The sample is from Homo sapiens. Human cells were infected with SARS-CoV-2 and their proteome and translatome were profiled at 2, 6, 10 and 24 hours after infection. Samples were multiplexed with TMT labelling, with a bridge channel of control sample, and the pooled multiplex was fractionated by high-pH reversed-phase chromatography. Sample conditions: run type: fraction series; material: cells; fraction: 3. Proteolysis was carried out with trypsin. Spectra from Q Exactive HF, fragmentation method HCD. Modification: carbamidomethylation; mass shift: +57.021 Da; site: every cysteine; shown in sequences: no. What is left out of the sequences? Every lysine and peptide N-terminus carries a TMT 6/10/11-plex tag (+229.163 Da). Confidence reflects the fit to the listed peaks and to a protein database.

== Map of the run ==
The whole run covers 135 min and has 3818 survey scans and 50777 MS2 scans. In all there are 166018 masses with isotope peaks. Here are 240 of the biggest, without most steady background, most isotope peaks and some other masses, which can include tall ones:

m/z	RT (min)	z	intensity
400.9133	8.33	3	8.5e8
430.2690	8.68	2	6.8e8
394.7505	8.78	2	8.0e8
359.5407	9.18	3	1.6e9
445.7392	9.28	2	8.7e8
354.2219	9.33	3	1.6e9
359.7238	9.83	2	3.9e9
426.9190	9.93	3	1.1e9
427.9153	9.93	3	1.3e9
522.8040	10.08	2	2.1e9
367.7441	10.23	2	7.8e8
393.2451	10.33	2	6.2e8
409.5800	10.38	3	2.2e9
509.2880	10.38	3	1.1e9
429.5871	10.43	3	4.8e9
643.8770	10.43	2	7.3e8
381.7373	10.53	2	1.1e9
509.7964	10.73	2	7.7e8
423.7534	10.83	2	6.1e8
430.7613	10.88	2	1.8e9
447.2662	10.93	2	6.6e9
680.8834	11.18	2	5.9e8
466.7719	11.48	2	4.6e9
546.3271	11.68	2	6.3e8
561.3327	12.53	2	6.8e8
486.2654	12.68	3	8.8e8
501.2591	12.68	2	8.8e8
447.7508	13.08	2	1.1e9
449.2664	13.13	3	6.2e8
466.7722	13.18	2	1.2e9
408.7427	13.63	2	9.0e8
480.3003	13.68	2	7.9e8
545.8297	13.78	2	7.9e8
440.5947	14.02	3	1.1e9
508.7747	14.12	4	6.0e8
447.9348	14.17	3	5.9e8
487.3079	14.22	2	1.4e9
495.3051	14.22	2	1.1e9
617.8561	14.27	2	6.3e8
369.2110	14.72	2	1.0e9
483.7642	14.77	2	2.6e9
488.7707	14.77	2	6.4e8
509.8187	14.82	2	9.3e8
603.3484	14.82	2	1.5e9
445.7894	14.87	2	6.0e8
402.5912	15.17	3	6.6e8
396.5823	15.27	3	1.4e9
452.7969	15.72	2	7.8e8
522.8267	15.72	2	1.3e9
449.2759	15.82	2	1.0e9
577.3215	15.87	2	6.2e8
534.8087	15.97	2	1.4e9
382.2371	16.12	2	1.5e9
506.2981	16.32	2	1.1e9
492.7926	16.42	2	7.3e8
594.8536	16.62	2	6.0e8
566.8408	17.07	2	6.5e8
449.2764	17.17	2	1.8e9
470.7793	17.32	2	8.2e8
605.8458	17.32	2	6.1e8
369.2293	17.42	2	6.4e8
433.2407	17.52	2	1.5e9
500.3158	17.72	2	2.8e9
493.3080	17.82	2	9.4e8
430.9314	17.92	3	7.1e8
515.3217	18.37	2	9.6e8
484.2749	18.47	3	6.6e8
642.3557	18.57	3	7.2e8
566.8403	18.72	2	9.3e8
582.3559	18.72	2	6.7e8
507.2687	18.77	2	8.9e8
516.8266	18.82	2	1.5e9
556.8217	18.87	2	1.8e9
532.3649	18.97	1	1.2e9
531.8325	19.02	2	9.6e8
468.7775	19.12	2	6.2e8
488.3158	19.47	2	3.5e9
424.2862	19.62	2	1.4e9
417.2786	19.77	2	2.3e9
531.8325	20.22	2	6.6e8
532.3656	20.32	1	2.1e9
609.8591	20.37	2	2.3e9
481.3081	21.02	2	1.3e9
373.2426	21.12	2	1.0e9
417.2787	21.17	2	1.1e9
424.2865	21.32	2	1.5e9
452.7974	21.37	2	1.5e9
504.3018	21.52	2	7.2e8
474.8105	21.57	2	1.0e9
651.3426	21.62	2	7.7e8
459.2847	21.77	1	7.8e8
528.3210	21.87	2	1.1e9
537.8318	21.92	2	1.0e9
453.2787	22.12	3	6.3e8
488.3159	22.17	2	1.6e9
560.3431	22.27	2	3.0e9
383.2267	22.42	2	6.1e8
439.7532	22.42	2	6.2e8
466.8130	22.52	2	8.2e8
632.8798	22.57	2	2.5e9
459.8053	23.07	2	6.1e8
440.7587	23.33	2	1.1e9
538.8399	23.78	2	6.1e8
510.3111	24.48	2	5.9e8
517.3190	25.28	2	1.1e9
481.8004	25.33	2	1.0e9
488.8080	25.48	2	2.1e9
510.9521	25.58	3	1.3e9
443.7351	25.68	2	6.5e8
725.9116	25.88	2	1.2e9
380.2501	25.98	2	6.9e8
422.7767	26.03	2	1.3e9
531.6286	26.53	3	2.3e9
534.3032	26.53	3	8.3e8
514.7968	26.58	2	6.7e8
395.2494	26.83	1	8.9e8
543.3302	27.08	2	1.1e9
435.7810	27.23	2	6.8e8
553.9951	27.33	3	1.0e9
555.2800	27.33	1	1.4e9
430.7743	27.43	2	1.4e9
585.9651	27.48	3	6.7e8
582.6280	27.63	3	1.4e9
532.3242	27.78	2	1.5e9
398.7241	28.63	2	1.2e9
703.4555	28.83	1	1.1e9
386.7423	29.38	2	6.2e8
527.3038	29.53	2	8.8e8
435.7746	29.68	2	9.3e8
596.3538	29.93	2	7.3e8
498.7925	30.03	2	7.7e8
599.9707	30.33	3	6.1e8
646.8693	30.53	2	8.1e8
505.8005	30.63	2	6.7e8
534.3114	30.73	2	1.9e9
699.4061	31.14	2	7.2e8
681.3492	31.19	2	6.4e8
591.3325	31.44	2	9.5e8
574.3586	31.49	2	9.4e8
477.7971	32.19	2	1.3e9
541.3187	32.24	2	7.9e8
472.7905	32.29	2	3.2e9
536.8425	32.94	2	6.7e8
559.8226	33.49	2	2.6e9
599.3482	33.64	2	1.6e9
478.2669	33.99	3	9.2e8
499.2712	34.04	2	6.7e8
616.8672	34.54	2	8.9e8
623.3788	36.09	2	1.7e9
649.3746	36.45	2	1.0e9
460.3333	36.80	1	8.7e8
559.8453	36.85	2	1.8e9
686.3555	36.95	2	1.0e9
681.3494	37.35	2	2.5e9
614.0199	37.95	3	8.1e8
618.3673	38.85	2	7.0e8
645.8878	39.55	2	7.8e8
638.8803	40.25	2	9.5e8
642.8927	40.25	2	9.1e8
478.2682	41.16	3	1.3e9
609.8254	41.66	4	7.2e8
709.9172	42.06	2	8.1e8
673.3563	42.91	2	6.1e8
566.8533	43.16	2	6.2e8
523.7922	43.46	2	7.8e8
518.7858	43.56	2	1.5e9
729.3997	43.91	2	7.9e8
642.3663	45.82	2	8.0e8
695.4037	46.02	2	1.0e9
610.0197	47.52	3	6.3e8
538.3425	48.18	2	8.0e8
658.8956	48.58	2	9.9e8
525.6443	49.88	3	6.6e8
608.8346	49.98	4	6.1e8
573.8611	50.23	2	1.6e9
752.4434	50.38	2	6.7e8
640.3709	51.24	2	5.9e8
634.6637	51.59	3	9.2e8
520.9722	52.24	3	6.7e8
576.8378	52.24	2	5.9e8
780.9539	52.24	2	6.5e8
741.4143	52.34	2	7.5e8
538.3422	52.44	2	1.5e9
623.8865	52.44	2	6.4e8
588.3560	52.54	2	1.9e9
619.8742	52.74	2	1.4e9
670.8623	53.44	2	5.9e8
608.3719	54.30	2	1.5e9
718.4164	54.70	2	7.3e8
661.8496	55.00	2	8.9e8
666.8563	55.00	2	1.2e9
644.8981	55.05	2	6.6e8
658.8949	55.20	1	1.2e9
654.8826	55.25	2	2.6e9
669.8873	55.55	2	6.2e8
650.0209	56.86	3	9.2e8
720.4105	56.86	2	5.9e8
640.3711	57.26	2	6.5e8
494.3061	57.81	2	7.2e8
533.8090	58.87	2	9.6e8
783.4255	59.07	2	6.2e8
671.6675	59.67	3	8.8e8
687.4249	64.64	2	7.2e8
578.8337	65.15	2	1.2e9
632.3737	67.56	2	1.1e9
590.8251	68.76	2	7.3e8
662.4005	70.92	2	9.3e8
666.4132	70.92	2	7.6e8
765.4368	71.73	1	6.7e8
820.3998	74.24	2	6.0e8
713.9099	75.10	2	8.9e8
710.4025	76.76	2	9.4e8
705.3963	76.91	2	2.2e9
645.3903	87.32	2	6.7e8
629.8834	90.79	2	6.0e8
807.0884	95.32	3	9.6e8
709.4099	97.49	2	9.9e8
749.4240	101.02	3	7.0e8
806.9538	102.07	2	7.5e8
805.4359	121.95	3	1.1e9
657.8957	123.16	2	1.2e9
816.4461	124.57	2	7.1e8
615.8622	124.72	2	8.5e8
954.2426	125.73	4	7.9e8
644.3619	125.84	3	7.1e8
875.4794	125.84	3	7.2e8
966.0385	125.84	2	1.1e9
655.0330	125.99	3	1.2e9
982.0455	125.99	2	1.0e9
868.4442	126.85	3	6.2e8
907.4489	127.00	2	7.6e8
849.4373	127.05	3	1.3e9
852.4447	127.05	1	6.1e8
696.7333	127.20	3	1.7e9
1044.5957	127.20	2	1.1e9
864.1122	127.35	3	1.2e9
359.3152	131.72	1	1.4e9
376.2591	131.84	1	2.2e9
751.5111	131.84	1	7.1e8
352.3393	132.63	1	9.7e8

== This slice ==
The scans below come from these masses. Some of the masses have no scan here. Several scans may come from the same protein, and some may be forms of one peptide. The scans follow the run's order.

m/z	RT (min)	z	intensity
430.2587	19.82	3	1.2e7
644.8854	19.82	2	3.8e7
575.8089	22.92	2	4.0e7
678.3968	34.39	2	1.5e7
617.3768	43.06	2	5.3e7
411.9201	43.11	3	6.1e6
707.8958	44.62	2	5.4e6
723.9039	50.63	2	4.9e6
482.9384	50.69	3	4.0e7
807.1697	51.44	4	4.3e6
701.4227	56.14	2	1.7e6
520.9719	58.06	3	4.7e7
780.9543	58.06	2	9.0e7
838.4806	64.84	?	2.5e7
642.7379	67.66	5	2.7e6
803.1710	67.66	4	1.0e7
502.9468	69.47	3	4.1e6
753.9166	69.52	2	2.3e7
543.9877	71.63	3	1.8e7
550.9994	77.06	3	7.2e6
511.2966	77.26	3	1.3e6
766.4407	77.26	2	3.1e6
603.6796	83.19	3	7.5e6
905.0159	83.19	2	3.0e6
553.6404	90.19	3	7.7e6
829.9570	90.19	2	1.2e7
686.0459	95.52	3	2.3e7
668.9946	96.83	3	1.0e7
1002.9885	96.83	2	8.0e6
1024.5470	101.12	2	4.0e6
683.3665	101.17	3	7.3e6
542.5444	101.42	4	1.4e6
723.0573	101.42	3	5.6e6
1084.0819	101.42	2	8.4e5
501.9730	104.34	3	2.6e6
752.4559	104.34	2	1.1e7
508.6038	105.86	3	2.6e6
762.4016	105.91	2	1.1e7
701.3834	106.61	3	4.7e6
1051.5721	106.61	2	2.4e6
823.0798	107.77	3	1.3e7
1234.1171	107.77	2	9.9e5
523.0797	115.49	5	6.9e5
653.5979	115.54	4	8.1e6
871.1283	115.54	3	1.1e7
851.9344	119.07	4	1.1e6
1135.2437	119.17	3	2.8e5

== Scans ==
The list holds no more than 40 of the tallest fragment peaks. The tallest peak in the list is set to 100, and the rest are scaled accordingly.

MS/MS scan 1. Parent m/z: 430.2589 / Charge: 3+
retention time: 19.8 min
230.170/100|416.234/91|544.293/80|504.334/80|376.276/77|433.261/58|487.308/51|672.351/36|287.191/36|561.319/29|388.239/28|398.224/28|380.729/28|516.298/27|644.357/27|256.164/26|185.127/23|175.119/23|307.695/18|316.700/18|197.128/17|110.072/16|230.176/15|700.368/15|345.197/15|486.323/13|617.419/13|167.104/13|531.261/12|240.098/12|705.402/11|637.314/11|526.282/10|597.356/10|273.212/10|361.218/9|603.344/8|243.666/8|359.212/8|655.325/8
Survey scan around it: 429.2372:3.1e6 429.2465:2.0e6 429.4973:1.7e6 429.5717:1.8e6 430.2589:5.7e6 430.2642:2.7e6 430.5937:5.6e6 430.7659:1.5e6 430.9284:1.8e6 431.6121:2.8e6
Sequences that fit: {"GEQQIQK": 0.99}
Marked peaks: 376.276 (y1); 504.334 (y2); 617.419 (y3); 287.191 (b1); 416.234 (b2); 544.293 (b3); 672.351 (b4); 486.323 (y2-H2O); 487.308 (y2-NH3); 398.224 (b2-H2O); 526.282 (b3-H2O); 655.325 (b4-NH3); 388.239 (a2); 516.298 (a3); 644.357 (a4); 230.170 (whole tag)

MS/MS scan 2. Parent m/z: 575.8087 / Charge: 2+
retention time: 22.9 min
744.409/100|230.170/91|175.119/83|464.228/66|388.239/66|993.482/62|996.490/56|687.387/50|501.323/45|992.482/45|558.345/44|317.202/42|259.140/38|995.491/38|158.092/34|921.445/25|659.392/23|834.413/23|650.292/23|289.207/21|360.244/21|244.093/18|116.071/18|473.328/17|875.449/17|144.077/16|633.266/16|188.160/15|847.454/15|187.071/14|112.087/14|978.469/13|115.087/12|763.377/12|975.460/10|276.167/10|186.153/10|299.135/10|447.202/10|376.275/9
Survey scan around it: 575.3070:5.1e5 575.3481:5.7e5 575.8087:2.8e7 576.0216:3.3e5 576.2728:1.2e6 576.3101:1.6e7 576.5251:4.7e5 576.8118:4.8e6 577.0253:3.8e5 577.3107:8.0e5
Sequences that fit: {"SAIGEGMTR": 0.99}
Marked peaks: 175.119 (y1); 276.167 (y2); 464.228 (y4); 650.292 (y6); 763.377 (y7); 834.413 (y8); 317.202 (b1); 388.239 (b2); 501.323 (b3); 558.345 (b4); 687.387 (b5); 744.409 (b6); 875.449 (b7); 158.092 (y1-NH3); 259.140 (y2-NH3); 447.202 (y4-NH3); 633.266 (y6-NH3); 289.207 (a1); 360.244 (a2); 473.328 (a3); 659.392 (a5); 847.454 (a7); 187.071 (int GE); 244.093 (int GEG); 112.087 (immonium R-NH3); 230.170 (whole tag)

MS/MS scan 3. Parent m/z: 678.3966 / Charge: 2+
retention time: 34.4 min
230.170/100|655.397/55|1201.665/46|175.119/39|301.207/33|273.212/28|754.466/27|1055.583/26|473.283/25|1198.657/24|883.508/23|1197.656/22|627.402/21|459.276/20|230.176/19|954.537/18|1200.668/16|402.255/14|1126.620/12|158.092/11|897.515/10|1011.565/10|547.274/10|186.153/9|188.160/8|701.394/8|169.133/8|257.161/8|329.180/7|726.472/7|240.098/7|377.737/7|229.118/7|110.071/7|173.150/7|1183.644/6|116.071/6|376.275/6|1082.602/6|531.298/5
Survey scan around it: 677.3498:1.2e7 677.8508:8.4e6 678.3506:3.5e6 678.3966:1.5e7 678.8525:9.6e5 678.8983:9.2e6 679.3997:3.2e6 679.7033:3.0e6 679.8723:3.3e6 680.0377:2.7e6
Sequences that fit: {"ATGPVVEQAVR": 0.99}
Marked peaks: 175.119 (y1); 473.283 (y4); 701.394 (y6); 897.515 (y8); 954.537 (y9); 1055.583 (y10); 301.207 (b1); 402.255 (b2); 459.276 (b3); 655.397 (b5); 754.466 (b6); 883.508 (b7); 1011.565 (b8); 1082.602 (b9); 158.092 (y1-NH3); 257.161 (y2-NH3); 273.212 (a1); 627.402 (a5); 726.472 (a6); 229.118 (int VE); 230.170 (whole tag)

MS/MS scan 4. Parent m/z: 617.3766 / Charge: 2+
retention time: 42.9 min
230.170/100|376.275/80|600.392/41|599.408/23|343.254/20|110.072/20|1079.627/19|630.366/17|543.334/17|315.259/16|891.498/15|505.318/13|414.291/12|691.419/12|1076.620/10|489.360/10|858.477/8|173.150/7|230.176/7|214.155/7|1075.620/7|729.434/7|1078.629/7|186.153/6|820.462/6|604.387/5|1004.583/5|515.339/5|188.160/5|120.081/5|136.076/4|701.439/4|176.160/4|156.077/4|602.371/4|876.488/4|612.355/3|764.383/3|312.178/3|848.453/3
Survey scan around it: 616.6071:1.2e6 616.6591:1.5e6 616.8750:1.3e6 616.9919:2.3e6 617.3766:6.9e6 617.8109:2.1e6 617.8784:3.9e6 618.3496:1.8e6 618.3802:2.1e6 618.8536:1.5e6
Sequences that fit: {"LAESVEK": 0.99}
Marked peaks: 376.275 (y1); 505.318 (y2); 604.387 (y3); 691.419 (y4); 820.462 (y5); 891.498 (y6); 343.254 (b1); 414.291 (b2); 543.334 (b3); 630.366 (b4); 729.434 (b5); 858.477 (b6); 612.355 (b4-H2O); 315.259 (a1); 515.339 (a3); 602.371 (a4); 701.439 (a5); 230.170 (whole tag)

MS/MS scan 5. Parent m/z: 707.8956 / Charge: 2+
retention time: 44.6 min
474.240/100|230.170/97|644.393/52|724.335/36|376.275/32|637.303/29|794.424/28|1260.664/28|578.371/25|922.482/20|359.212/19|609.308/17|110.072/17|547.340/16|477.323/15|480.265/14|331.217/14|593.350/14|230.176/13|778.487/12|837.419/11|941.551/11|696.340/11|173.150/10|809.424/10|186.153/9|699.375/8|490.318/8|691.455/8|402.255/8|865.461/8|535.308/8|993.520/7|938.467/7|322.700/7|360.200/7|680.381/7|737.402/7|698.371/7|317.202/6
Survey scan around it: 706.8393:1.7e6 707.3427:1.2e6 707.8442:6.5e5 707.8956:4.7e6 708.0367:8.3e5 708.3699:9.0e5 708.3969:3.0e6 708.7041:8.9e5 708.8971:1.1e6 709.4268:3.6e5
Sequences that fit: {"EDYSITTK": 0.99}
Marked peaks: 376.275 (y1); 477.323 (y2); 578.371 (y3); 691.455 (y4); 778.487 (y5); 941.551 (y6); 359.212 (b1); 474.240 (b2); 637.303 (b3); 724.335 (b4); 837.419 (b5); 938.467 (b6); 331.217 (a1); 609.308 (a3); 696.340 (a4); 809.424 (a5); 699.375 (p-NH3^2); 230.170 (whole tag)

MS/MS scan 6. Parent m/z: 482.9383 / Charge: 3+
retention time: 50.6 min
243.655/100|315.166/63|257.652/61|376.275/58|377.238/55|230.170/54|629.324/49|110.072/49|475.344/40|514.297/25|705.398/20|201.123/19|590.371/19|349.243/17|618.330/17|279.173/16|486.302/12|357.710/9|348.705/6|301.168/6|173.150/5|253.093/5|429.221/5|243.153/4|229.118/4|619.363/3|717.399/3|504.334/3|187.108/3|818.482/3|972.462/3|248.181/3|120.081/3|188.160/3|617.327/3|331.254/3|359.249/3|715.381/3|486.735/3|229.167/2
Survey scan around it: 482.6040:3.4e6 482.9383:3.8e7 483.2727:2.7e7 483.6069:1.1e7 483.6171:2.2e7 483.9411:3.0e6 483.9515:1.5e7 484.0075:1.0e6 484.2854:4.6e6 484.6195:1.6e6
Sequences that fit: {"FHDIDDVK": 0.99}
Marked peaks: 376.275 (y1); 475.344 (y2); 590.371 (y3); 705.398 (y4); 818.482 (y5); 377.238 (b1); 514.297 (b2); 257.652 (b2^2); 629.324 (b3); 315.166 (b3^2); 429.221 (b5^2); 972.462 (b6); 486.735 (b6^2); 359.249 (y1-NH3); 349.243 (a1); 486.302 (a2); 201.123 (int DI-CO); 229.118 (int DI); 253.093 (int HD); 110.072 (immonium H); 120.081 (immonium F); 230.170 (whole tag)

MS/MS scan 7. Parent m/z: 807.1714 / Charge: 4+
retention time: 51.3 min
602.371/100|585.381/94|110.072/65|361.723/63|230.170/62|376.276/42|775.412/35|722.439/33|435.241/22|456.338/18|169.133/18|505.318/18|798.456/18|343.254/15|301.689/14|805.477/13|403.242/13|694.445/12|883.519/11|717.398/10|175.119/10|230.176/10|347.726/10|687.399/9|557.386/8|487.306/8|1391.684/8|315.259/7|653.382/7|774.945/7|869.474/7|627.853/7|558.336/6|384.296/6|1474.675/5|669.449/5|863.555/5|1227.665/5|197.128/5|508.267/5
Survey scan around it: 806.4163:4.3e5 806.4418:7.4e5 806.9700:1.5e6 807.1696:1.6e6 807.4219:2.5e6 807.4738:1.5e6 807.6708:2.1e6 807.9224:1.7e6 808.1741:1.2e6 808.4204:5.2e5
Sequences that fit: {"ILEHM[Oxidation]PVSNQKPDTDEAEDPEK": 0.90}
Marked peaks: 376.276 (y1); 505.318 (y2); 602.371 (y3); 301.689 (y3^2); 717.398 (y4); 1474.675 (y11); 343.254 (b1); 456.338 (b2); 585.381 (b3); 722.439 (b4); 361.723 (b4^2); 869.474 (b5); 435.241 (b5^2); 487.306 (y2-H2O); 805.477 (b5-CH4SO); 315.259 (a1); 557.386 (a3); 694.445 (a4); 169.133 (int PV-CO); 197.128 (int PV); 687.399 (int SNQK); 883.519 (int PVSNQK); 110.072 (immonium H); 230.170 (whole tag)

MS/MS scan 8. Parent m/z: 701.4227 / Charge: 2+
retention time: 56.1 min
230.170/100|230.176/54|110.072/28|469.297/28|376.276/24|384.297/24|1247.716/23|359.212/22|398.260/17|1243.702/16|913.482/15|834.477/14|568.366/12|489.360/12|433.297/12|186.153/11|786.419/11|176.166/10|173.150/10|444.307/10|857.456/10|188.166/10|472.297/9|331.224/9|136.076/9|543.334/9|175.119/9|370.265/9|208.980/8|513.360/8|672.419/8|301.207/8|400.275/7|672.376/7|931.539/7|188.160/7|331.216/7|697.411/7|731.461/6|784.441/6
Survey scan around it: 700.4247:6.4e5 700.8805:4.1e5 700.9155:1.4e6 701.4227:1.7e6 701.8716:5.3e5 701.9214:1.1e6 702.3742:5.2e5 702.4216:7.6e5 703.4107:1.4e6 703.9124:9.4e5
Sequences that fit: {"PAAVSEELK": 0.99}
Marked peaks: 376.276 (y1); 489.360 (y2); 834.477 (y5); 398.260 (b2); 469.297 (b3); 568.366 (b4); 784.441 (b6); 913.482 (b7); 370.265 (a2); 230.170 (whole tag)

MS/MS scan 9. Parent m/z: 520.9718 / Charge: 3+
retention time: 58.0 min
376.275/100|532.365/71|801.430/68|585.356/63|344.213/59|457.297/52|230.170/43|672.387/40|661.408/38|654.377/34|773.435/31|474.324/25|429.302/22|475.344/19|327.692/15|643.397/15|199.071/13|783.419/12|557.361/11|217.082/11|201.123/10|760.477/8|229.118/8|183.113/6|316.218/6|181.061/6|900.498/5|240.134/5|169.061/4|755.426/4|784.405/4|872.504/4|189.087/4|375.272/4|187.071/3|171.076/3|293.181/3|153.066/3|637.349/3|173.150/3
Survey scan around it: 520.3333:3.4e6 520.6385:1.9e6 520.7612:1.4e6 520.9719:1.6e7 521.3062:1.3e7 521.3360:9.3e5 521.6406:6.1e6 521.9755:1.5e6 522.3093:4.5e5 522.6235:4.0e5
Sequences that fit: {"NLQSEVEGVK": 0.99}
Marked peaks: 376.275 (y1); 475.344 (y2); 532.365 (y3); 661.408 (y4); 760.477 (y5); 344.213 (b1); 457.297 (b2); 585.356 (b3); 672.387 (b4); 801.430 (b5); 900.498 (b6); 643.397 (y4-H2O); 654.377 (b4-H2O); 783.419 (b5-H2O); 784.405 (b5-NH3); 316.218 (a1); 429.302 (a2); 557.361 (a3); 773.435 (a5); 872.504 (a6); 169.061 (int EG-H2O); 187.071 (int EG); 189.087 (int SE-CO); 199.071 (int SE-H2O); 201.123 (int EV-CO); 217.082 (int SE); 229.118 (int EV); 230.170 (whole tag)

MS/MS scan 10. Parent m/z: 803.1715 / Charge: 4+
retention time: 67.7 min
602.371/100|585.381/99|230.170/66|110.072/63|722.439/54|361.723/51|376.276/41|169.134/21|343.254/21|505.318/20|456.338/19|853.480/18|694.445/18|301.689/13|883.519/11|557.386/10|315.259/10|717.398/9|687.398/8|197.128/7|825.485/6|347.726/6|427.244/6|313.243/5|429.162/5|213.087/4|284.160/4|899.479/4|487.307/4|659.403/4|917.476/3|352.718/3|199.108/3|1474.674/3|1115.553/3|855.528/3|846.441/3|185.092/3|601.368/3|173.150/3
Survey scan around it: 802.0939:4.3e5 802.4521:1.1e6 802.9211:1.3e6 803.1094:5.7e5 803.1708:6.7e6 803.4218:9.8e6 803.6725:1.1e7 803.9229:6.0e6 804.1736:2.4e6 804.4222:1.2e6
Against scan 7, the neutral mass is about 16.00 Da lighter. Recurring here: scan 7's b4, b4^2, y1, y2, y3, y3^2, y4 and y11. Shifted by that mass, divided by the ion's charge: that scan's b5 to 853.480, b5^2 to 427.244.
Sequences that fit: {"ILEHMPVSNQKPDTDEAEDPEK": 0.99}
Marked peaks: 376.276 (y1); 505.318 (y2); 602.371 (y3); 301.689 (y3^2); 717.398 (y4); 846.441 (y5); 917.476 (y6); 1474.674 (y11); 343.254 (b1); 456.338 (b2); 585.381 (b3); 722.439 (b4); 361.723 (b4^2); 853.480 (b5); 427.244 (b5^2); 487.307 (y2-H2O); 352.718 (b4-H2O^2); 315.259 (a1); 557.386 (a3); 694.445 (a4); 825.485 (a5); 169.134 (int PV-CO); 185.092 (int PD-CO); 197.128 (int PV); 213.087 (int PD); 284.160 (int PVS); 429.162 (int PDTD); 687.398 (int SNQK); 883.519 (int PVSNQK); 110.072 (immonium H); 230.170 (whole tag)

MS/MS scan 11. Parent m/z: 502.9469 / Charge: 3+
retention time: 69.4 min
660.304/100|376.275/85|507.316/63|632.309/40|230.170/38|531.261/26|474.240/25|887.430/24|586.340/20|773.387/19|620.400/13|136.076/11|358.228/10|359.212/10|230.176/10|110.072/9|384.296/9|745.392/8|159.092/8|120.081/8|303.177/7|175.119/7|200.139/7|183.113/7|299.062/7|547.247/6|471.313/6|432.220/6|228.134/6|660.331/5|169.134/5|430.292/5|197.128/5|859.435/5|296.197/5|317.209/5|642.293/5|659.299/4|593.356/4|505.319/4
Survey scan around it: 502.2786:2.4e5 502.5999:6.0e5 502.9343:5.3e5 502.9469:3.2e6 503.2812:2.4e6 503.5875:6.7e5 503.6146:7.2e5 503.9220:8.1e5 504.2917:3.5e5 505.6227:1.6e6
Sequences that fit: {"EDGELNLMK": 0.99}
Marked peaks: 376.275 (y1); 507.316 (y2); 620.400 (y3); 359.212 (b1); 474.240 (b2); 531.261 (b3); 660.304 (b4); 773.387 (b5); 887.430 (b6); 642.293 (b4-H2O); 632.309 (a4); 745.392 (a5); 859.435 (a6); 200.139 (int LN-CO); 228.134 (int LN); 230.170 (whole tag)

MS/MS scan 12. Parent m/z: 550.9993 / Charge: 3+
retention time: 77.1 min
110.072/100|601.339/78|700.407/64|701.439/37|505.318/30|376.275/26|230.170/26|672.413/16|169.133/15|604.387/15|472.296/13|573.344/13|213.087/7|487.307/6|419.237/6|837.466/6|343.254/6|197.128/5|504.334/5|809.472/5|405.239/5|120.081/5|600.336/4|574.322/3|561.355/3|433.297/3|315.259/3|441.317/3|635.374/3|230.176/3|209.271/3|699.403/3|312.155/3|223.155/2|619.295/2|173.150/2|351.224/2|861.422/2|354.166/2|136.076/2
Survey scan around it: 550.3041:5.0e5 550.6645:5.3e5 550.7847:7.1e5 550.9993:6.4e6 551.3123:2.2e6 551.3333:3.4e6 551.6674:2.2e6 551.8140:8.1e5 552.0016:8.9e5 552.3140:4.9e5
Sequences that fit: {"IEEVHLPVEK": 0.99}
Marked peaks: 376.275 (y1); 505.318 (y2); 604.387 (y3); 701.439 (y4); 351.224 (y4^2); 343.254 (b1); 472.296 (b2); 601.339 (b3); 700.407 (b4); 837.466 (b5); 419.237 (b5^2); 487.307 (y2-H2O); 315.259 (a1); 573.344 (a3); 672.413 (a4); 809.472 (a5); 169.133 (int PV-CO); 197.128 (int PV); 110.072 (immonium H); 230.170 (whole tag)

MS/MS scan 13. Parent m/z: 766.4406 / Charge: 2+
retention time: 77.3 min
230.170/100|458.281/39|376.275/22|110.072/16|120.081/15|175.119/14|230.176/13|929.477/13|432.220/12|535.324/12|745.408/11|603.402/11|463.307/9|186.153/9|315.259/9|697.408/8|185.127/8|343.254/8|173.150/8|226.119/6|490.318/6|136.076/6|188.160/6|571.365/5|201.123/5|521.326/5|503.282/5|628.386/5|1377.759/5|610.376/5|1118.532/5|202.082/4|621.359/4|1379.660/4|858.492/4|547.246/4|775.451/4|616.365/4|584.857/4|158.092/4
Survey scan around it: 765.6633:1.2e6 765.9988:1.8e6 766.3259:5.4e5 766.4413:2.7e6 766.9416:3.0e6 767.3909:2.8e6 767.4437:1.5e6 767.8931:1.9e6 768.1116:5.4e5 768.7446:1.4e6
Sequences that fit: {"LDLGEGDLNK": 0.99}
Marked peaks: 376.275 (y1); 490.318 (y2); 603.402 (y3); 775.451 (y5); 343.254 (b1); 458.281 (b2); 571.365 (b3); 628.386 (b4); 929.477 (b7); 610.376 (b4-H2O); 315.259 (a1); 230.170 (whole tag)

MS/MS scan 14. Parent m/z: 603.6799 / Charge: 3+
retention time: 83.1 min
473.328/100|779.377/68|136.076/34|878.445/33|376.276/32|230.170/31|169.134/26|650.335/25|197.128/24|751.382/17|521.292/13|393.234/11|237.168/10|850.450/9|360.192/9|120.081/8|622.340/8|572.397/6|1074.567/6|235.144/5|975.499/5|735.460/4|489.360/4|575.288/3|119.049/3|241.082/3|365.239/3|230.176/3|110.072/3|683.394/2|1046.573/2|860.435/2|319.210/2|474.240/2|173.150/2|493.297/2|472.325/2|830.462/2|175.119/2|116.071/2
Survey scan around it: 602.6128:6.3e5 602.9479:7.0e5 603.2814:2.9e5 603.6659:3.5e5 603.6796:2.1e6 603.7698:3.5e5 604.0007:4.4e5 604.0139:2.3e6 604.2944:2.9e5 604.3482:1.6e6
Sequences that fit: {"YQEEVPVYVPK": 0.99}
Marked peaks: 376.276 (y1); 473.328 (y2); 237.168 (y2^2); 572.397 (y3); 735.460 (y4); 393.234 (b1); 521.292 (b2); 650.335 (b3); 779.377 (b4); 878.445 (b5); 975.499 (b6); 1074.567 (b7); 860.435 (b5-H2O); 365.239 (a1); 493.297 (a2); 622.340 (a3); 751.382 (a4); 850.450 (a5); 1046.573 (a7); 169.134 (int VP-CO); 197.128 (int VP); 360.192 (int PVY); 136.076 (immonium Y); 230.170 (whole tag)

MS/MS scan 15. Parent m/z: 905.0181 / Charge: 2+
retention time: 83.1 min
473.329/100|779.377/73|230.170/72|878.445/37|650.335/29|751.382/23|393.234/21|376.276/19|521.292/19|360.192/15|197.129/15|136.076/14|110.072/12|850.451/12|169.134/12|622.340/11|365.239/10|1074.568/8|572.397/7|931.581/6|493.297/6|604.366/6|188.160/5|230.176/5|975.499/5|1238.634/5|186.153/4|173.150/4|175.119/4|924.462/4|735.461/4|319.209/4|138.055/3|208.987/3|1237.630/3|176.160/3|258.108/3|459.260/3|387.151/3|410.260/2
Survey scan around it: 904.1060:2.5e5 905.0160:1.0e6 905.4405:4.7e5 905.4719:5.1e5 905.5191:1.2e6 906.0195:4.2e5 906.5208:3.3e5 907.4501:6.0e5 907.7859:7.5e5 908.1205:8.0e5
The same neutral mass as scan 14, in a different charge state and at about the same time. The peaks in common include scan 14's b4, b5, b6, b7, y1, y2, y3 and y4.
Sequences that fit: {"YQEEVPVYVPK": 0.99}
Marked peaks: 376.276 (y1); 473.329 (y2); 572.397 (y3); 735.461 (y4); 931.581 (y6); 393.234 (b1); 521.292 (b2); 650.335 (b3); 779.377 (b4); 878.445 (b5); 975.499 (b6); 1074.568 (b7); 1237.630 (b8); 365.239 (a1); 493.297 (a2); 622.340 (a3); 751.382 (a4); 850.451 (a5); 169.134 (int VP-CO); 197.129 (int VP); 258.108 (int QE); 360.192 (int PVY); 387.151 (int QEE); 459.260 (int VPVY); 136.076 (immonium Y); 230.170 (whole tag); 1238.634 (b8 iso1)

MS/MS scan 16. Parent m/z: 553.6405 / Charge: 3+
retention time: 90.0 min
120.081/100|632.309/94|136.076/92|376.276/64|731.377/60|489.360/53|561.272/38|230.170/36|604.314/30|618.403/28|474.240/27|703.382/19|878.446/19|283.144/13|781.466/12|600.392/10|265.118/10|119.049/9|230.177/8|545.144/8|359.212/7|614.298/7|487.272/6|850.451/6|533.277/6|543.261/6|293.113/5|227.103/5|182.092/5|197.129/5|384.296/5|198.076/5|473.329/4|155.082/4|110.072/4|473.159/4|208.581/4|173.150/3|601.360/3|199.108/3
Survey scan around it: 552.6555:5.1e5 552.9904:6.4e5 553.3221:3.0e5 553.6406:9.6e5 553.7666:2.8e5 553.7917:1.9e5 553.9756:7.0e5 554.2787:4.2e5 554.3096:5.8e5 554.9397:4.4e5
Sequences that fit: {"EDSAVFYELK": 0.99}
Marked peaks: 376.276 (y1); 489.360 (y2); 618.403 (y3); 781.466 (y4); 359.212 (b1); 474.240 (b2); 561.272 (b3); 632.309 (b4); 731.377 (b5); 878.446 (b6); 600.392 (y3-H2O); 543.261 (b3-H2O); 614.298 (b4-H2O); 533.277 (a3); 604.314 (a4); 703.382 (a5); 850.451 (a6); 265.118 (int YE-CO); 293.113 (int YE); 120.081 (immonium F); 136.076 (immonium Y); 230.170 (whole tag)

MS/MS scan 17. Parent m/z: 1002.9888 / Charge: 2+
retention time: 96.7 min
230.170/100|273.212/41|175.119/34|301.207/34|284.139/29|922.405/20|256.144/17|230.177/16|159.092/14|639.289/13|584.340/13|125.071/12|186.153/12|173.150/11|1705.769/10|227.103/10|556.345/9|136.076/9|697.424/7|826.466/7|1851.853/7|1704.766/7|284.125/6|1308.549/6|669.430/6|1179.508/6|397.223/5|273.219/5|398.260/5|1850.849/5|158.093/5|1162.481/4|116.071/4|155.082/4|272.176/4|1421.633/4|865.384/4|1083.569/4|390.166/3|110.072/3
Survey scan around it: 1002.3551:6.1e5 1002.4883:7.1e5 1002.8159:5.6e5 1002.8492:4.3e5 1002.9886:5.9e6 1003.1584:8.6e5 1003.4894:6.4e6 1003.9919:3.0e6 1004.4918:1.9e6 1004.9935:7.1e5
Sequences that fit: {"APWIEQEGPEYWDR": 0.99}
Marked peaks: 175.119 (y1); 639.289 (y4); 865.384 (y6); 922.405 (y7); 1179.508 (y9); 1308.549 (y10); 1421.633 (y11); 1704.766 (y13); 301.207 (b1); 398.260 (b2); 584.340 (b3); 697.424 (b4); 826.466 (b5); 1083.569 (b7); 158.093 (y1-NH3); 1162.481 (y9-NH3); 273.212 (a1); 556.345 (a3); 669.430 (a4); 155.082 (int GP); 227.103 (int PE); 256.144 (int PW-CO); 284.125 (int EGP); 284.139 (int PW); 390.166 (int PEY); 397.223 (int PWI); 136.076 (immonium Y); 159.092 (immonium W); 230.170 (whole tag); 1705.769 (y13 iso1)

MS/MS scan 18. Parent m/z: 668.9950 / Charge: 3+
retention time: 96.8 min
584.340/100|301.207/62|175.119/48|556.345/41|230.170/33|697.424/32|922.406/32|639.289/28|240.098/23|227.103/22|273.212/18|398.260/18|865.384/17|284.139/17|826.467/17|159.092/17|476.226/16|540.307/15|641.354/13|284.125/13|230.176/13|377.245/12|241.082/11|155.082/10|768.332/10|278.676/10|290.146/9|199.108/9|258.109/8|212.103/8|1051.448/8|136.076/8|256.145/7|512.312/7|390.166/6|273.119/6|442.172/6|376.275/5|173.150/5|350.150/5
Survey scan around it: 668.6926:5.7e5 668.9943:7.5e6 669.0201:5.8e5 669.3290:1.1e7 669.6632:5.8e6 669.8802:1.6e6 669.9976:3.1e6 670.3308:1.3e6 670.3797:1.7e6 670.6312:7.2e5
The same neutral mass as scan 17, in a different charge state and at about the same time. Recurring here: that scan's b2, b3, b4, b5, y1, y4, y6 and y7.
Sequences that fit: {"APWIEQEGPEYWDR": 0.99}
Marked peaks: 175.119 (y1); 290.146 (y2); 476.226 (y3); 639.289 (y4); 768.332 (y5); 865.384 (y6); 922.406 (y7); 1051.448 (y8); 301.207 (b1); 398.260 (b2); 584.340 (b3); 697.424 (b4); 826.467 (b5); 273.119 (y2-NH3); 273.212 (a1); 556.345 (a3); 155.082 (int GP); 199.108 (int PE-CO); 227.103 (int PE); 240.098 (int EQ-H2O); 256.145 (int PW-CO); 258.109 (int EQ); 284.125 (int EGP); 284.139 (int PW); 350.150 (int YW); 390.166 (int PEY); 136.076 (immonium Y); 159.092 (immonium W); 230.170 (whole tag)

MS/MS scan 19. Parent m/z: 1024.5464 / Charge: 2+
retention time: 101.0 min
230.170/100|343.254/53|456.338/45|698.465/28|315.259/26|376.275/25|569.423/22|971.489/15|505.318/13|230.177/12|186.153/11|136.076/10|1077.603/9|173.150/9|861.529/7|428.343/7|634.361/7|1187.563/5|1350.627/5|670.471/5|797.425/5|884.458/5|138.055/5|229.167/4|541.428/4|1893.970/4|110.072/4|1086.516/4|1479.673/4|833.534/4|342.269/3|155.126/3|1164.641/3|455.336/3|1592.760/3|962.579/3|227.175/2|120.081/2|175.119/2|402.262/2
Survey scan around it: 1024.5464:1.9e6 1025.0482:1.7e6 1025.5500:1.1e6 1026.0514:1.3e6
Sequences that fit: {"LLLEYTDSSYEEK": 0.99}
Marked peaks: 376.275 (y1); 505.318 (y2); 634.361 (y3); 797.425 (y4); 884.458 (y5); 971.489 (y6); 1086.516 (y7); 1187.563 (y8); 1350.627 (y9); 1479.673 (y10); 1592.760 (y11); 343.254 (b1); 456.338 (b2); 569.423 (b3); 698.465 (b4); 861.529 (b5); 962.579 (b6); 1077.603 (b7); 1164.641 (b8); 315.259 (a1); 428.343 (a2); 541.428 (a3); 670.471 (a4); 833.534 (a5); 227.175 (int LL); 136.076 (immonium Y); 230.170 (whole tag)

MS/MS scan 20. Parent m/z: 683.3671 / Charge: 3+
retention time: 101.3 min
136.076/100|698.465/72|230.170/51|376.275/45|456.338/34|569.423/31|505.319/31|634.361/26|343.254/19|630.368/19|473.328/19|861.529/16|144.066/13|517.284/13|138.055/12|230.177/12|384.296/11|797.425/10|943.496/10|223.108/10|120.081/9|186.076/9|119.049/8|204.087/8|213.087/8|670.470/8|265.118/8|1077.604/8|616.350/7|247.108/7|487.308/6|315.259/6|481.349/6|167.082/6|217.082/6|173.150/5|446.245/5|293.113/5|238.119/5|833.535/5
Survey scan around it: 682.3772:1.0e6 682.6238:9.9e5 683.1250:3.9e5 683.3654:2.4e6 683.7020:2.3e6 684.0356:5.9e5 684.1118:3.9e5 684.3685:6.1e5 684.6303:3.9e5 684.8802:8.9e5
Same neutral mass as scan 19, in a different charge state and at about the same time. Recurring here: scan 19's b3, b4, b5, b7, y1, y2, y3 and y4.
Sequences that fit: {"LLLEYTDSSYEEK": 0.99}
Marked peaks: 376.275 (y1); 505.319 (y2); 634.361 (y3); 797.425 (y4); 343.254 (b1); 456.338 (b2); 569.423 (b3); 698.465 (b4); 861.529 (b5); 1077.604 (b7); 487.308 (y2-H2O); 616.350 (y3-H2O); 315.259 (a1); 670.470 (a4); 833.535 (a5); 217.082 (int TD); 247.108 (int YT-H2O); 265.118 (int YT); 293.113 (int EY); 136.076 (immonium Y); 230.170 (whole tag)

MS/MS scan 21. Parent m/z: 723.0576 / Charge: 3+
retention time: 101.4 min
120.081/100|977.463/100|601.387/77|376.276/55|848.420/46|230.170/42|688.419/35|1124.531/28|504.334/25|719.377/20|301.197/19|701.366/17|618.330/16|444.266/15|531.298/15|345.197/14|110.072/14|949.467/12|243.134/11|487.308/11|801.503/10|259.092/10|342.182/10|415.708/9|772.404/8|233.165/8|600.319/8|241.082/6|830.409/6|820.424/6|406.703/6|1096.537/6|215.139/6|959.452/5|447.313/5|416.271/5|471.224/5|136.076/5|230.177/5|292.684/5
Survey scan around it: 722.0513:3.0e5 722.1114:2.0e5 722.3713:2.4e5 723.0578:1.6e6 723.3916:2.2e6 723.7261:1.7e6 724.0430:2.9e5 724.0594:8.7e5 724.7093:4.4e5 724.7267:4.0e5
Sequences that fit: {"DVSSTEEFLELSPQK": 0.99}
Marked peaks: 376.276 (y1); 504.334 (y2); 601.387 (y3); 301.197 (y3^2); 688.419 (y4); 801.503 (y5); 345.197 (b1); 444.266 (b2); 531.298 (b3); 618.330 (b4); 719.377 (b5); 848.420 (b6); 977.463 (b7); 1124.531 (b8); 487.308 (y2-NH3); 292.684 (y3-NH3^2); 600.319 (b4-H2O); 701.366 (b5-H2O); 830.409 (b6-H2O); 959.452 (b7-H2O); 416.271 (a2); 820.424 (a6); 949.467 (a7); 1096.537 (a8); 215.139 (int LE-CO); 241.082 (int EE-H2O); 243.134 (int LE); 259.092 (int EE); 120.081 (immonium F); 230.170 (whole tag)

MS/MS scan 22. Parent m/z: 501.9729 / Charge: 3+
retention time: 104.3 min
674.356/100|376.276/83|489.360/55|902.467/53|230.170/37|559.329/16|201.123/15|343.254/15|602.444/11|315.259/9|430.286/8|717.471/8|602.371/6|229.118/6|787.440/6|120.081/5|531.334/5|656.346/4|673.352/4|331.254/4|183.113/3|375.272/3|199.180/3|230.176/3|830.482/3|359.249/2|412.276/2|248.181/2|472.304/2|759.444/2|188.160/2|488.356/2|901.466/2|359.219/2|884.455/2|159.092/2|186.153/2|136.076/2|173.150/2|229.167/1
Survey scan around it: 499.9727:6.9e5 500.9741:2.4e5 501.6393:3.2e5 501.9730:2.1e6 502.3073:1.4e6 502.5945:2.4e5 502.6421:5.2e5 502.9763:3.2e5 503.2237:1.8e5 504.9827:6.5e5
Sequences that fit: {"LSEDIDLLK": 0.99}
Marked peaks: 376.276 (y1); 489.360 (y2); 602.444 (y3); 717.471 (y4); 343.254 (b1); 430.286 (b2); 559.329 (b3); 674.356 (b4); 787.440 (b5); 902.467 (b6); 359.249 (y1-NH3); 412.276 (b2-H2O); 656.346 (b4-H2O); 884.455 (b6-H2O); 315.259 (a1); 531.334 (a3); 759.444 (a5); 201.123 (int DI-CO); 229.118 (int DI); 230.170 (whole tag)

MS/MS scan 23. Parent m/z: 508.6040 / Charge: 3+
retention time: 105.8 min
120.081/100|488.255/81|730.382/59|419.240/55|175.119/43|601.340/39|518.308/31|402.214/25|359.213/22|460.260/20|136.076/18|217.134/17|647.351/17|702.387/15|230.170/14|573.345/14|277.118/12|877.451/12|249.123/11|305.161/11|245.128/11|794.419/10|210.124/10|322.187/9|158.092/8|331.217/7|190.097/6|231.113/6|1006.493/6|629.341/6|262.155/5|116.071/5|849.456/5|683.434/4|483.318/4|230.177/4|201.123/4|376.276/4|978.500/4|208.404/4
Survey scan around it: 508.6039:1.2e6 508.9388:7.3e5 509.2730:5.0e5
Sequences that fit: {"EELEFEVPFR": 0.99}
Marked peaks: 175.119 (y1); 322.187 (y2); 419.240 (y3); 210.124 (y3^2); 518.308 (y4); 647.351 (y5); 794.419 (y6); 359.213 (b1); 488.255 (b2); 601.340 (b3); 730.382 (b4); 877.451 (b5); 1006.493 (b6); 158.092 (y1-NH3); 305.161 (y2-NH3); 402.214 (y3-NH3); 629.341 (y5-H2O); 331.217 (a1); 460.260 (a2); 573.345 (a3); 702.387 (a4); 849.456 (a5); 978.500 (a6); 217.134 (int PF-CO); 245.128 (int PF); 249.123 (int EF-CO); 277.118 (int EF); 120.081 (immonium F); 230.170 (whole tag)

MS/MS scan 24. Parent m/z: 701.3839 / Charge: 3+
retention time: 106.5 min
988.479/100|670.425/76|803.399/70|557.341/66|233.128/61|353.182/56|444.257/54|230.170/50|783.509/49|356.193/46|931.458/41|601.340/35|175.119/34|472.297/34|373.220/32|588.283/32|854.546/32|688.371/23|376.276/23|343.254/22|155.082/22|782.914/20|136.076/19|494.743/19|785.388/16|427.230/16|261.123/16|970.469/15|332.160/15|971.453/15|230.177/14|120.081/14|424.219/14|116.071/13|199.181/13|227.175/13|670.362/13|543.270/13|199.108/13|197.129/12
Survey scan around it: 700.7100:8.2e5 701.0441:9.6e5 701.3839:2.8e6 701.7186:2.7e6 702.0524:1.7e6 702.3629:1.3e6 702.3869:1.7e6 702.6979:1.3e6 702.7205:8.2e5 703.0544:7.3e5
Sequences that fit: {"IEESDQGPYAIILAPTR": 0.99}
Marked peaks: 175.119 (y1); 373.220 (y3); 444.257 (y4); 557.341 (y5); 670.425 (y6); 783.509 (y7); 854.546 (y8); 343.254 (b1); 472.297 (b2); 601.340 (b3); 688.371 (b4); 803.399 (b5); 931.458 (b6); 988.479 (b7); 356.193 (y3-NH3); 427.230 (y4-NH3); 670.362 (b4-H2O); 785.388 (b5-H2O); 970.469 (b7-H2O); 971.453 (b7-NH3); 155.082 (int GP); 199.108 (int PT); 199.181 (int II-CO); 227.175 (int II); 233.128 (int PY-CO); 261.123 (int PY); 332.160 (int PYA); 136.076 (immonium Y); 230.170 (whole tag)

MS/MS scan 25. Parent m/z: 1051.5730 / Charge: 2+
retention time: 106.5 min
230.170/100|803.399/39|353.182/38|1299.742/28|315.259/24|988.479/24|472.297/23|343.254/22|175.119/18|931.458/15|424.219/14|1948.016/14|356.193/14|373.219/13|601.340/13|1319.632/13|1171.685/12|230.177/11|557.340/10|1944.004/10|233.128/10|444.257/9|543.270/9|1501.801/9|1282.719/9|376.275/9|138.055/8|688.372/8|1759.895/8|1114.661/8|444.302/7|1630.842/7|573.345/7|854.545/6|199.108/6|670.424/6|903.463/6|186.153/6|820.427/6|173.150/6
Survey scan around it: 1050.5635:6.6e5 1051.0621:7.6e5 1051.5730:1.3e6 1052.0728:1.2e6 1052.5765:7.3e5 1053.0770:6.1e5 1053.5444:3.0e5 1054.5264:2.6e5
The same neutral mass as scan 24, at another charge and at about the same time. The peaks in common include that scan's b6, b7, y1, y3, y4, y5, y6 and y8.
Sequences that fit: {"IEESDQGPYAIILAPTR": 0.99}
Marked peaks: 175.119 (y1); 373.219 (y3); 444.257 (y4); 557.340 (y5); 670.424 (y6); 854.545 (y8); 1114.661 (y10); 1171.685 (y11); 1299.742 (y12); 1501.801 (y14); 1630.842 (y15); 1759.895 (y16); 343.254 (b1); 472.297 (b2); 601.340 (b3); 688.372 (b4); 803.399 (b5); 931.458 (b6); 988.479 (b7); 1319.632 (b10); 356.193 (y3-NH3); 1282.719 (y12-NH3); 315.259 (a1); 444.302 (a2); 573.345 (a3); 903.463 (a6); 199.108 (int PT); 230.170 (whole tag)

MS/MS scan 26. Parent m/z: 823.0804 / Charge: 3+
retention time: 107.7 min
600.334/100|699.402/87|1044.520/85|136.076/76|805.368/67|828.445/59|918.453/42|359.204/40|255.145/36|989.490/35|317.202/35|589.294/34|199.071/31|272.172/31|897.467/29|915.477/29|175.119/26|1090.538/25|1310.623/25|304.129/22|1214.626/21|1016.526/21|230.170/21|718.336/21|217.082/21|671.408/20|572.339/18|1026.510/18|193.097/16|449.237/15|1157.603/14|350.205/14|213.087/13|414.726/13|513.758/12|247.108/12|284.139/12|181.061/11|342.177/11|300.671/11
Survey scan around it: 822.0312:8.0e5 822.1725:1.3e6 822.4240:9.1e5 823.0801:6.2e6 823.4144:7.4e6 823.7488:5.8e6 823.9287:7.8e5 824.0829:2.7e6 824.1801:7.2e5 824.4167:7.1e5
Sequences that fit: {"SPWVESEIGYTALSETESPR": 0.99}
Marked peaks: 175.119 (y1); 272.172 (y2); 359.204 (y3); 589.294 (y5); 718.336 (y6); 805.368 (y7); 918.453 (y8); 989.490 (y9); 1090.538 (y10); 1310.623 (y12); 317.202 (b1); 600.334 (b3); 699.402 (b4); 828.445 (b5); 915.477 (b6); 1044.520 (b7); 1157.603 (b8); 1214.626 (b9); 255.145 (y2-NH3); 342.177 (y3-NH3); 897.467 (b6-H2O); 1026.510 (b7-H2O); 572.339 (a3); 671.408 (a4); 1016.526 (a7); 199.071 (int ES-H2O); 217.082 (int ES); 284.139 (int PW); 449.237 (int YTAL); 136.076 (immonium Y); 230.170 (whole tag)

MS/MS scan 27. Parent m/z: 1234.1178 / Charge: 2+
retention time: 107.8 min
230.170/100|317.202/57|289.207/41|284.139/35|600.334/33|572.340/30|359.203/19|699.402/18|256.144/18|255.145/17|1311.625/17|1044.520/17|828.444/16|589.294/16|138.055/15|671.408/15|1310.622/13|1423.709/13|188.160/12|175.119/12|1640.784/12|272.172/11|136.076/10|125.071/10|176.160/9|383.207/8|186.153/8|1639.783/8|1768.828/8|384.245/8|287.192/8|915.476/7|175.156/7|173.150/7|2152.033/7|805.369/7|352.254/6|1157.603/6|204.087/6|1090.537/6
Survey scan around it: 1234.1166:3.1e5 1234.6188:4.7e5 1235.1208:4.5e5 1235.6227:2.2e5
The same neutral mass as scan 26, at another charge and at about the same time. The peaks in common include scan 26's b8, y1, y2, y3, y5, y7, y10 and y12.
Sequences that fit: {"SPWVESEIGYTALSETESPR": 0.99}
Marked peaks: 175.119 (y1); 272.172 (y2); 359.203 (y3); 589.294 (y5); 805.369 (y7); 1090.537 (y10); 1310.622 (y12); 1423.709 (y13); 1639.783 (y15); 1768.828 (y16); 317.202 (b1); 600.334 (b3); 699.402 (b4); 828.444 (b5); 915.476 (b6); 1044.520 (b7); 1157.603 (b8); 255.145 (y2-NH3); 289.207 (a1); 572.340 (a3); 671.408 (a4); 256.144 (int PW-CO); 284.139 (int PW); 383.207 (int PWV); 136.076 (immonium Y); 230.170 (whole tag); 1311.625 (y12 iso1); 1640.784 (y15 iso1)

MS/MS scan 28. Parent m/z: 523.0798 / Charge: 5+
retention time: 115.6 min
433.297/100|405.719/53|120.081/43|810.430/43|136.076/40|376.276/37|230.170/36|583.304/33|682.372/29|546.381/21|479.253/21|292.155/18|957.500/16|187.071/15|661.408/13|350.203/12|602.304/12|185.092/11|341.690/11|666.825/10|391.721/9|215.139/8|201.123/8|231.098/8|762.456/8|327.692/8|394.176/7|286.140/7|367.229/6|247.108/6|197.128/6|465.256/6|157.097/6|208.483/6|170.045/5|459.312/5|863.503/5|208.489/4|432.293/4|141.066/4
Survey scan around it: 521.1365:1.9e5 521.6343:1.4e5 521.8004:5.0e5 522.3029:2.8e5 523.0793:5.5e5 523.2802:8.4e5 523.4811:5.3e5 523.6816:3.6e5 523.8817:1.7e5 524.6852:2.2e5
Sequences that fit: {"HTDVQFYTEVGEITTDLGK": 0.99}
Marked peaks: 376.276 (y1); 433.297 (y2); 546.381 (y3); 661.408 (y4); 762.456 (y5); 863.503 (y6); 367.229 (b1); 583.304 (b3); 292.155 (b3^2); 682.372 (b4); 341.690 (b4^2); 810.430 (b5); 405.719 (b5^2); 957.500 (b6); 479.253 (b6^2); 602.304 (b8-H2O^2); 666.825 (b9-H2O^2); 157.097 (int VG); 187.071 (int GE); 197.128 (int IT-H2O); 215.139 (int IT); 231.098 (int TE); 286.140 (int EVG); 120.081 (immonium F); 136.076 (immonium Y); 230.170 (whole tag)

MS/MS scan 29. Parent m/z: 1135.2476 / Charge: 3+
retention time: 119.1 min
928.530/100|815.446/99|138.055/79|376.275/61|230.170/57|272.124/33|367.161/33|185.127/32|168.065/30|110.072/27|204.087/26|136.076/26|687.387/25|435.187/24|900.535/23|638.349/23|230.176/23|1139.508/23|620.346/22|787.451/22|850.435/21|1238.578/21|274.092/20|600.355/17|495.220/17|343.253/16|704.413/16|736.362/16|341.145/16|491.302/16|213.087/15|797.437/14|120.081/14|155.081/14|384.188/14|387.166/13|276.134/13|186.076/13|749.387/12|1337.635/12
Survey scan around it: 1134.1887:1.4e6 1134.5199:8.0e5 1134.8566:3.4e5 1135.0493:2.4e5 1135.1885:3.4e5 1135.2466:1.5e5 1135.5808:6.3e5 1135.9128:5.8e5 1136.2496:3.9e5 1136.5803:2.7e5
Sequences that fit: {"LQESQLPGPDQLQQFQVVCETEEDK": 0.99}
Marked peaks: 376.275 (y1); 491.302 (y2); 620.346 (y3); 749.387 (y4); 850.435 (y5); 1139.508 (y7); 1238.578 (y8); 1337.635 (y9); 343.253 (b1); 600.355 (b3); 687.387 (b4); 815.446 (b5); 928.530 (b6); 797.437 (b5-H2O); 787.451 (a5); 900.535 (a6); 155.081 (int PG); 213.087 (int PD); 276.134 (int QF); 341.145 (int PDQ); 367.161 (int PGPD); 495.220 (int PGPDQ); 120.081 (immonium F); 230.170 (whole tag)

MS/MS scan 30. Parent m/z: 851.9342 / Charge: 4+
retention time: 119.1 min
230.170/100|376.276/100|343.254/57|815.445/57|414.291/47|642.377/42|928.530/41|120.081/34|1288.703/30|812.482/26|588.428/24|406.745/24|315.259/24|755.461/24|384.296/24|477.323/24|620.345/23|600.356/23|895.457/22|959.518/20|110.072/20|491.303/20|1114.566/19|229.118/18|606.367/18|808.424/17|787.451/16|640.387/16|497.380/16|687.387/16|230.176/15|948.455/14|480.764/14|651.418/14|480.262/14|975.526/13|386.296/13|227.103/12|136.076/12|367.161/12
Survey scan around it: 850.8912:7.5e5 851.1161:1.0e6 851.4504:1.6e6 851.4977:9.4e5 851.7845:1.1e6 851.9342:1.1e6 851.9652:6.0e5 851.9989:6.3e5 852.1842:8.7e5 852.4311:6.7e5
Sequences that fit: {"LQESQLPGPDQLQQFQVVCETEEDK isolated at M+1": 0.90}
Marked peaks: 376.276 (y1); 491.303 (y2); 620.345 (y3); 343.254 (b1); 600.356 (b3); 687.387 (b4); 815.445 (b5); 928.530 (b6); 315.259 (a1); 787.451 (a5); 367.161 (int PGPD); 120.081 (immonium F); 230.170 (whole tag)

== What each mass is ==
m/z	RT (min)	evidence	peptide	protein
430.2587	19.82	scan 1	GEQQIQK	SUPT16H
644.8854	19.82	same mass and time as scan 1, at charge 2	GEQQIQK	SUPT16H
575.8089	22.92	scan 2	SAIGEGMTR	ATP6V1B2 (or a close relative)
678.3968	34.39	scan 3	ATGPVVEQAVR	DDX56
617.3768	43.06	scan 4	LAESVEK	SUPT16H
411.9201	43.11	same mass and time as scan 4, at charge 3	LAESVEK	SUPT16H
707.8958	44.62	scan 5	EDYSITTK	DDX23
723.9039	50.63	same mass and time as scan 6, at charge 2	FHDIDDVK	PPA2
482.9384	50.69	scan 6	FHDIDDVK	PPA2
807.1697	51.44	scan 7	ILEHM[Oxidation]PVSNQKPDTDEAEDPEK	DDX23
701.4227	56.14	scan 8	PAAVSEELK	TTI1
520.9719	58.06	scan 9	NLQSEVEGVK	VAMP8
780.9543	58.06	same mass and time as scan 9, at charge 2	NLQSEVEGVK	VAMP8
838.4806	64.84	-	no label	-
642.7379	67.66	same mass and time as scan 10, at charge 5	ILEHMPVSNQKPDTDEAEDPEK	DDX23
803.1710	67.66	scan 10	ILEHMPVSNQKPDTDEAEDPEK	DDX23
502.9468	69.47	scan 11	EDGELNLMK	SUPT16H
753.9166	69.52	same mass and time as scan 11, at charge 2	EDGELNLMK	SUPT16H
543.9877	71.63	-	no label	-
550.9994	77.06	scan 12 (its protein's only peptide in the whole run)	IEEVHLPVEK	PRMT3 (rests on one peptide)
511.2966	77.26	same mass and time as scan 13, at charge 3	LDLGEGDLNK	TTI1
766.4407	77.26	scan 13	LDLGEGDLNK	TTI1
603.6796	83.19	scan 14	YQEEVPVYVPK	ZW10
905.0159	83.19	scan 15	YQEEVPVYVPK	ZW10
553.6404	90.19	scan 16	EDSAVFYELK	DDX23
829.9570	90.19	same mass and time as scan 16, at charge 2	EDSAVFYELK	DDX23
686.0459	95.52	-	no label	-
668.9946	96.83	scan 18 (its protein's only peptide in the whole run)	APWIEQEGPEYWDR	HLA-B (rests on one peptide)
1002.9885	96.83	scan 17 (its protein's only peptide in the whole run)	APWIEQEGPEYWDR	HLA-B (rests on one peptide)
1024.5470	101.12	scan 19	LLLEYTDSSYEEK	GSTM1 (or a close relative)
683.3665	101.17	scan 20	LLLEYTDSSYEEK	GSTM1 (or a close relative)
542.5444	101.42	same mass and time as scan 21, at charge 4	DVSSTEEFLELSPQK	GAN
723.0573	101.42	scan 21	DVSSTEEFLELSPQK	GAN
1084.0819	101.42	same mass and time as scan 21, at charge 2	DVSSTEEFLELSPQK	GAN
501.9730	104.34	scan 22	LSEDIDLLK	ZW10
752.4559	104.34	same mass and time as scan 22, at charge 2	LSEDIDLLK	ZW10
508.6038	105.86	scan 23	EELEFEVPFR	SUPT16H
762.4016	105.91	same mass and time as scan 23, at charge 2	EELEFEVPFR	SUPT16H
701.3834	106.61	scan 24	IEESDQGPYAIILAPTR	DDX23
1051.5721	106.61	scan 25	IEESDQGPYAIILAPTR	DDX23
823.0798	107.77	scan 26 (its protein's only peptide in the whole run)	SPWVESEIGYTALSETESPR	SULT2A1 (rests on one peptide)
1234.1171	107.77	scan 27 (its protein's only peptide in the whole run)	SPWVESEIGYTALSETESPR	SULT2A1 (rests on one peptide)
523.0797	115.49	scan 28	HTDVQFYTEVGEITTDLGK	SUPT16H
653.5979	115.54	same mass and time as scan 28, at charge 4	HTDVQFYTEVGEITTDLGK	SUPT16H
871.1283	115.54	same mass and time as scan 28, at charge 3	HTDVQFYTEVGEITTDLGK	SUPT16H
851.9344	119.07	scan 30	LQESQLPGPDQLQQFQVVCETEEDK isolated at M+1	DDX56
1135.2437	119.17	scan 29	LQESQLPGPDQLQQFQVVCETEEDK	DDX56

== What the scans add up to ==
- Scans 1, 4, 11, 23 and 28: 5 peptides of FACT complex subunit SPT16 (SUPT16H, Q9Y5B9). These scans cover residues 176-184, 217-223, 498-504, 735-753 and 793-802 of its 1047 residues.
- Scans 3, 29 and 30: 2 peptides of Probable ATP-dependent RNA helicase DDX56 (DDX56, Q9NY93). These scans cover residues 74-84 and 220-244 of its 547 residues.
- Scans 5, 7, 10, 16, 24 and 25: 4 peptides of Probable ATP-dependent RNA helicase DDX23 (DDX23, Q9BUQ8). These scans cover residues 375-382, 462-478, 566-587 and 771-780 of its 820 residues.
- Scans 8 and 13: 2 peptides of TELO2-interacting protein 1 homolog (TTI1, O43156). These scans cover residues 112-120 and 997-1006 of its 1089 residues.
- Scans 14, 15 and 22: 2 peptides of Centromere/kinetochore protein zw10 homolog (ZW10, O43264). These scans cover residues 66-74 and 709-719 of its 779 residues.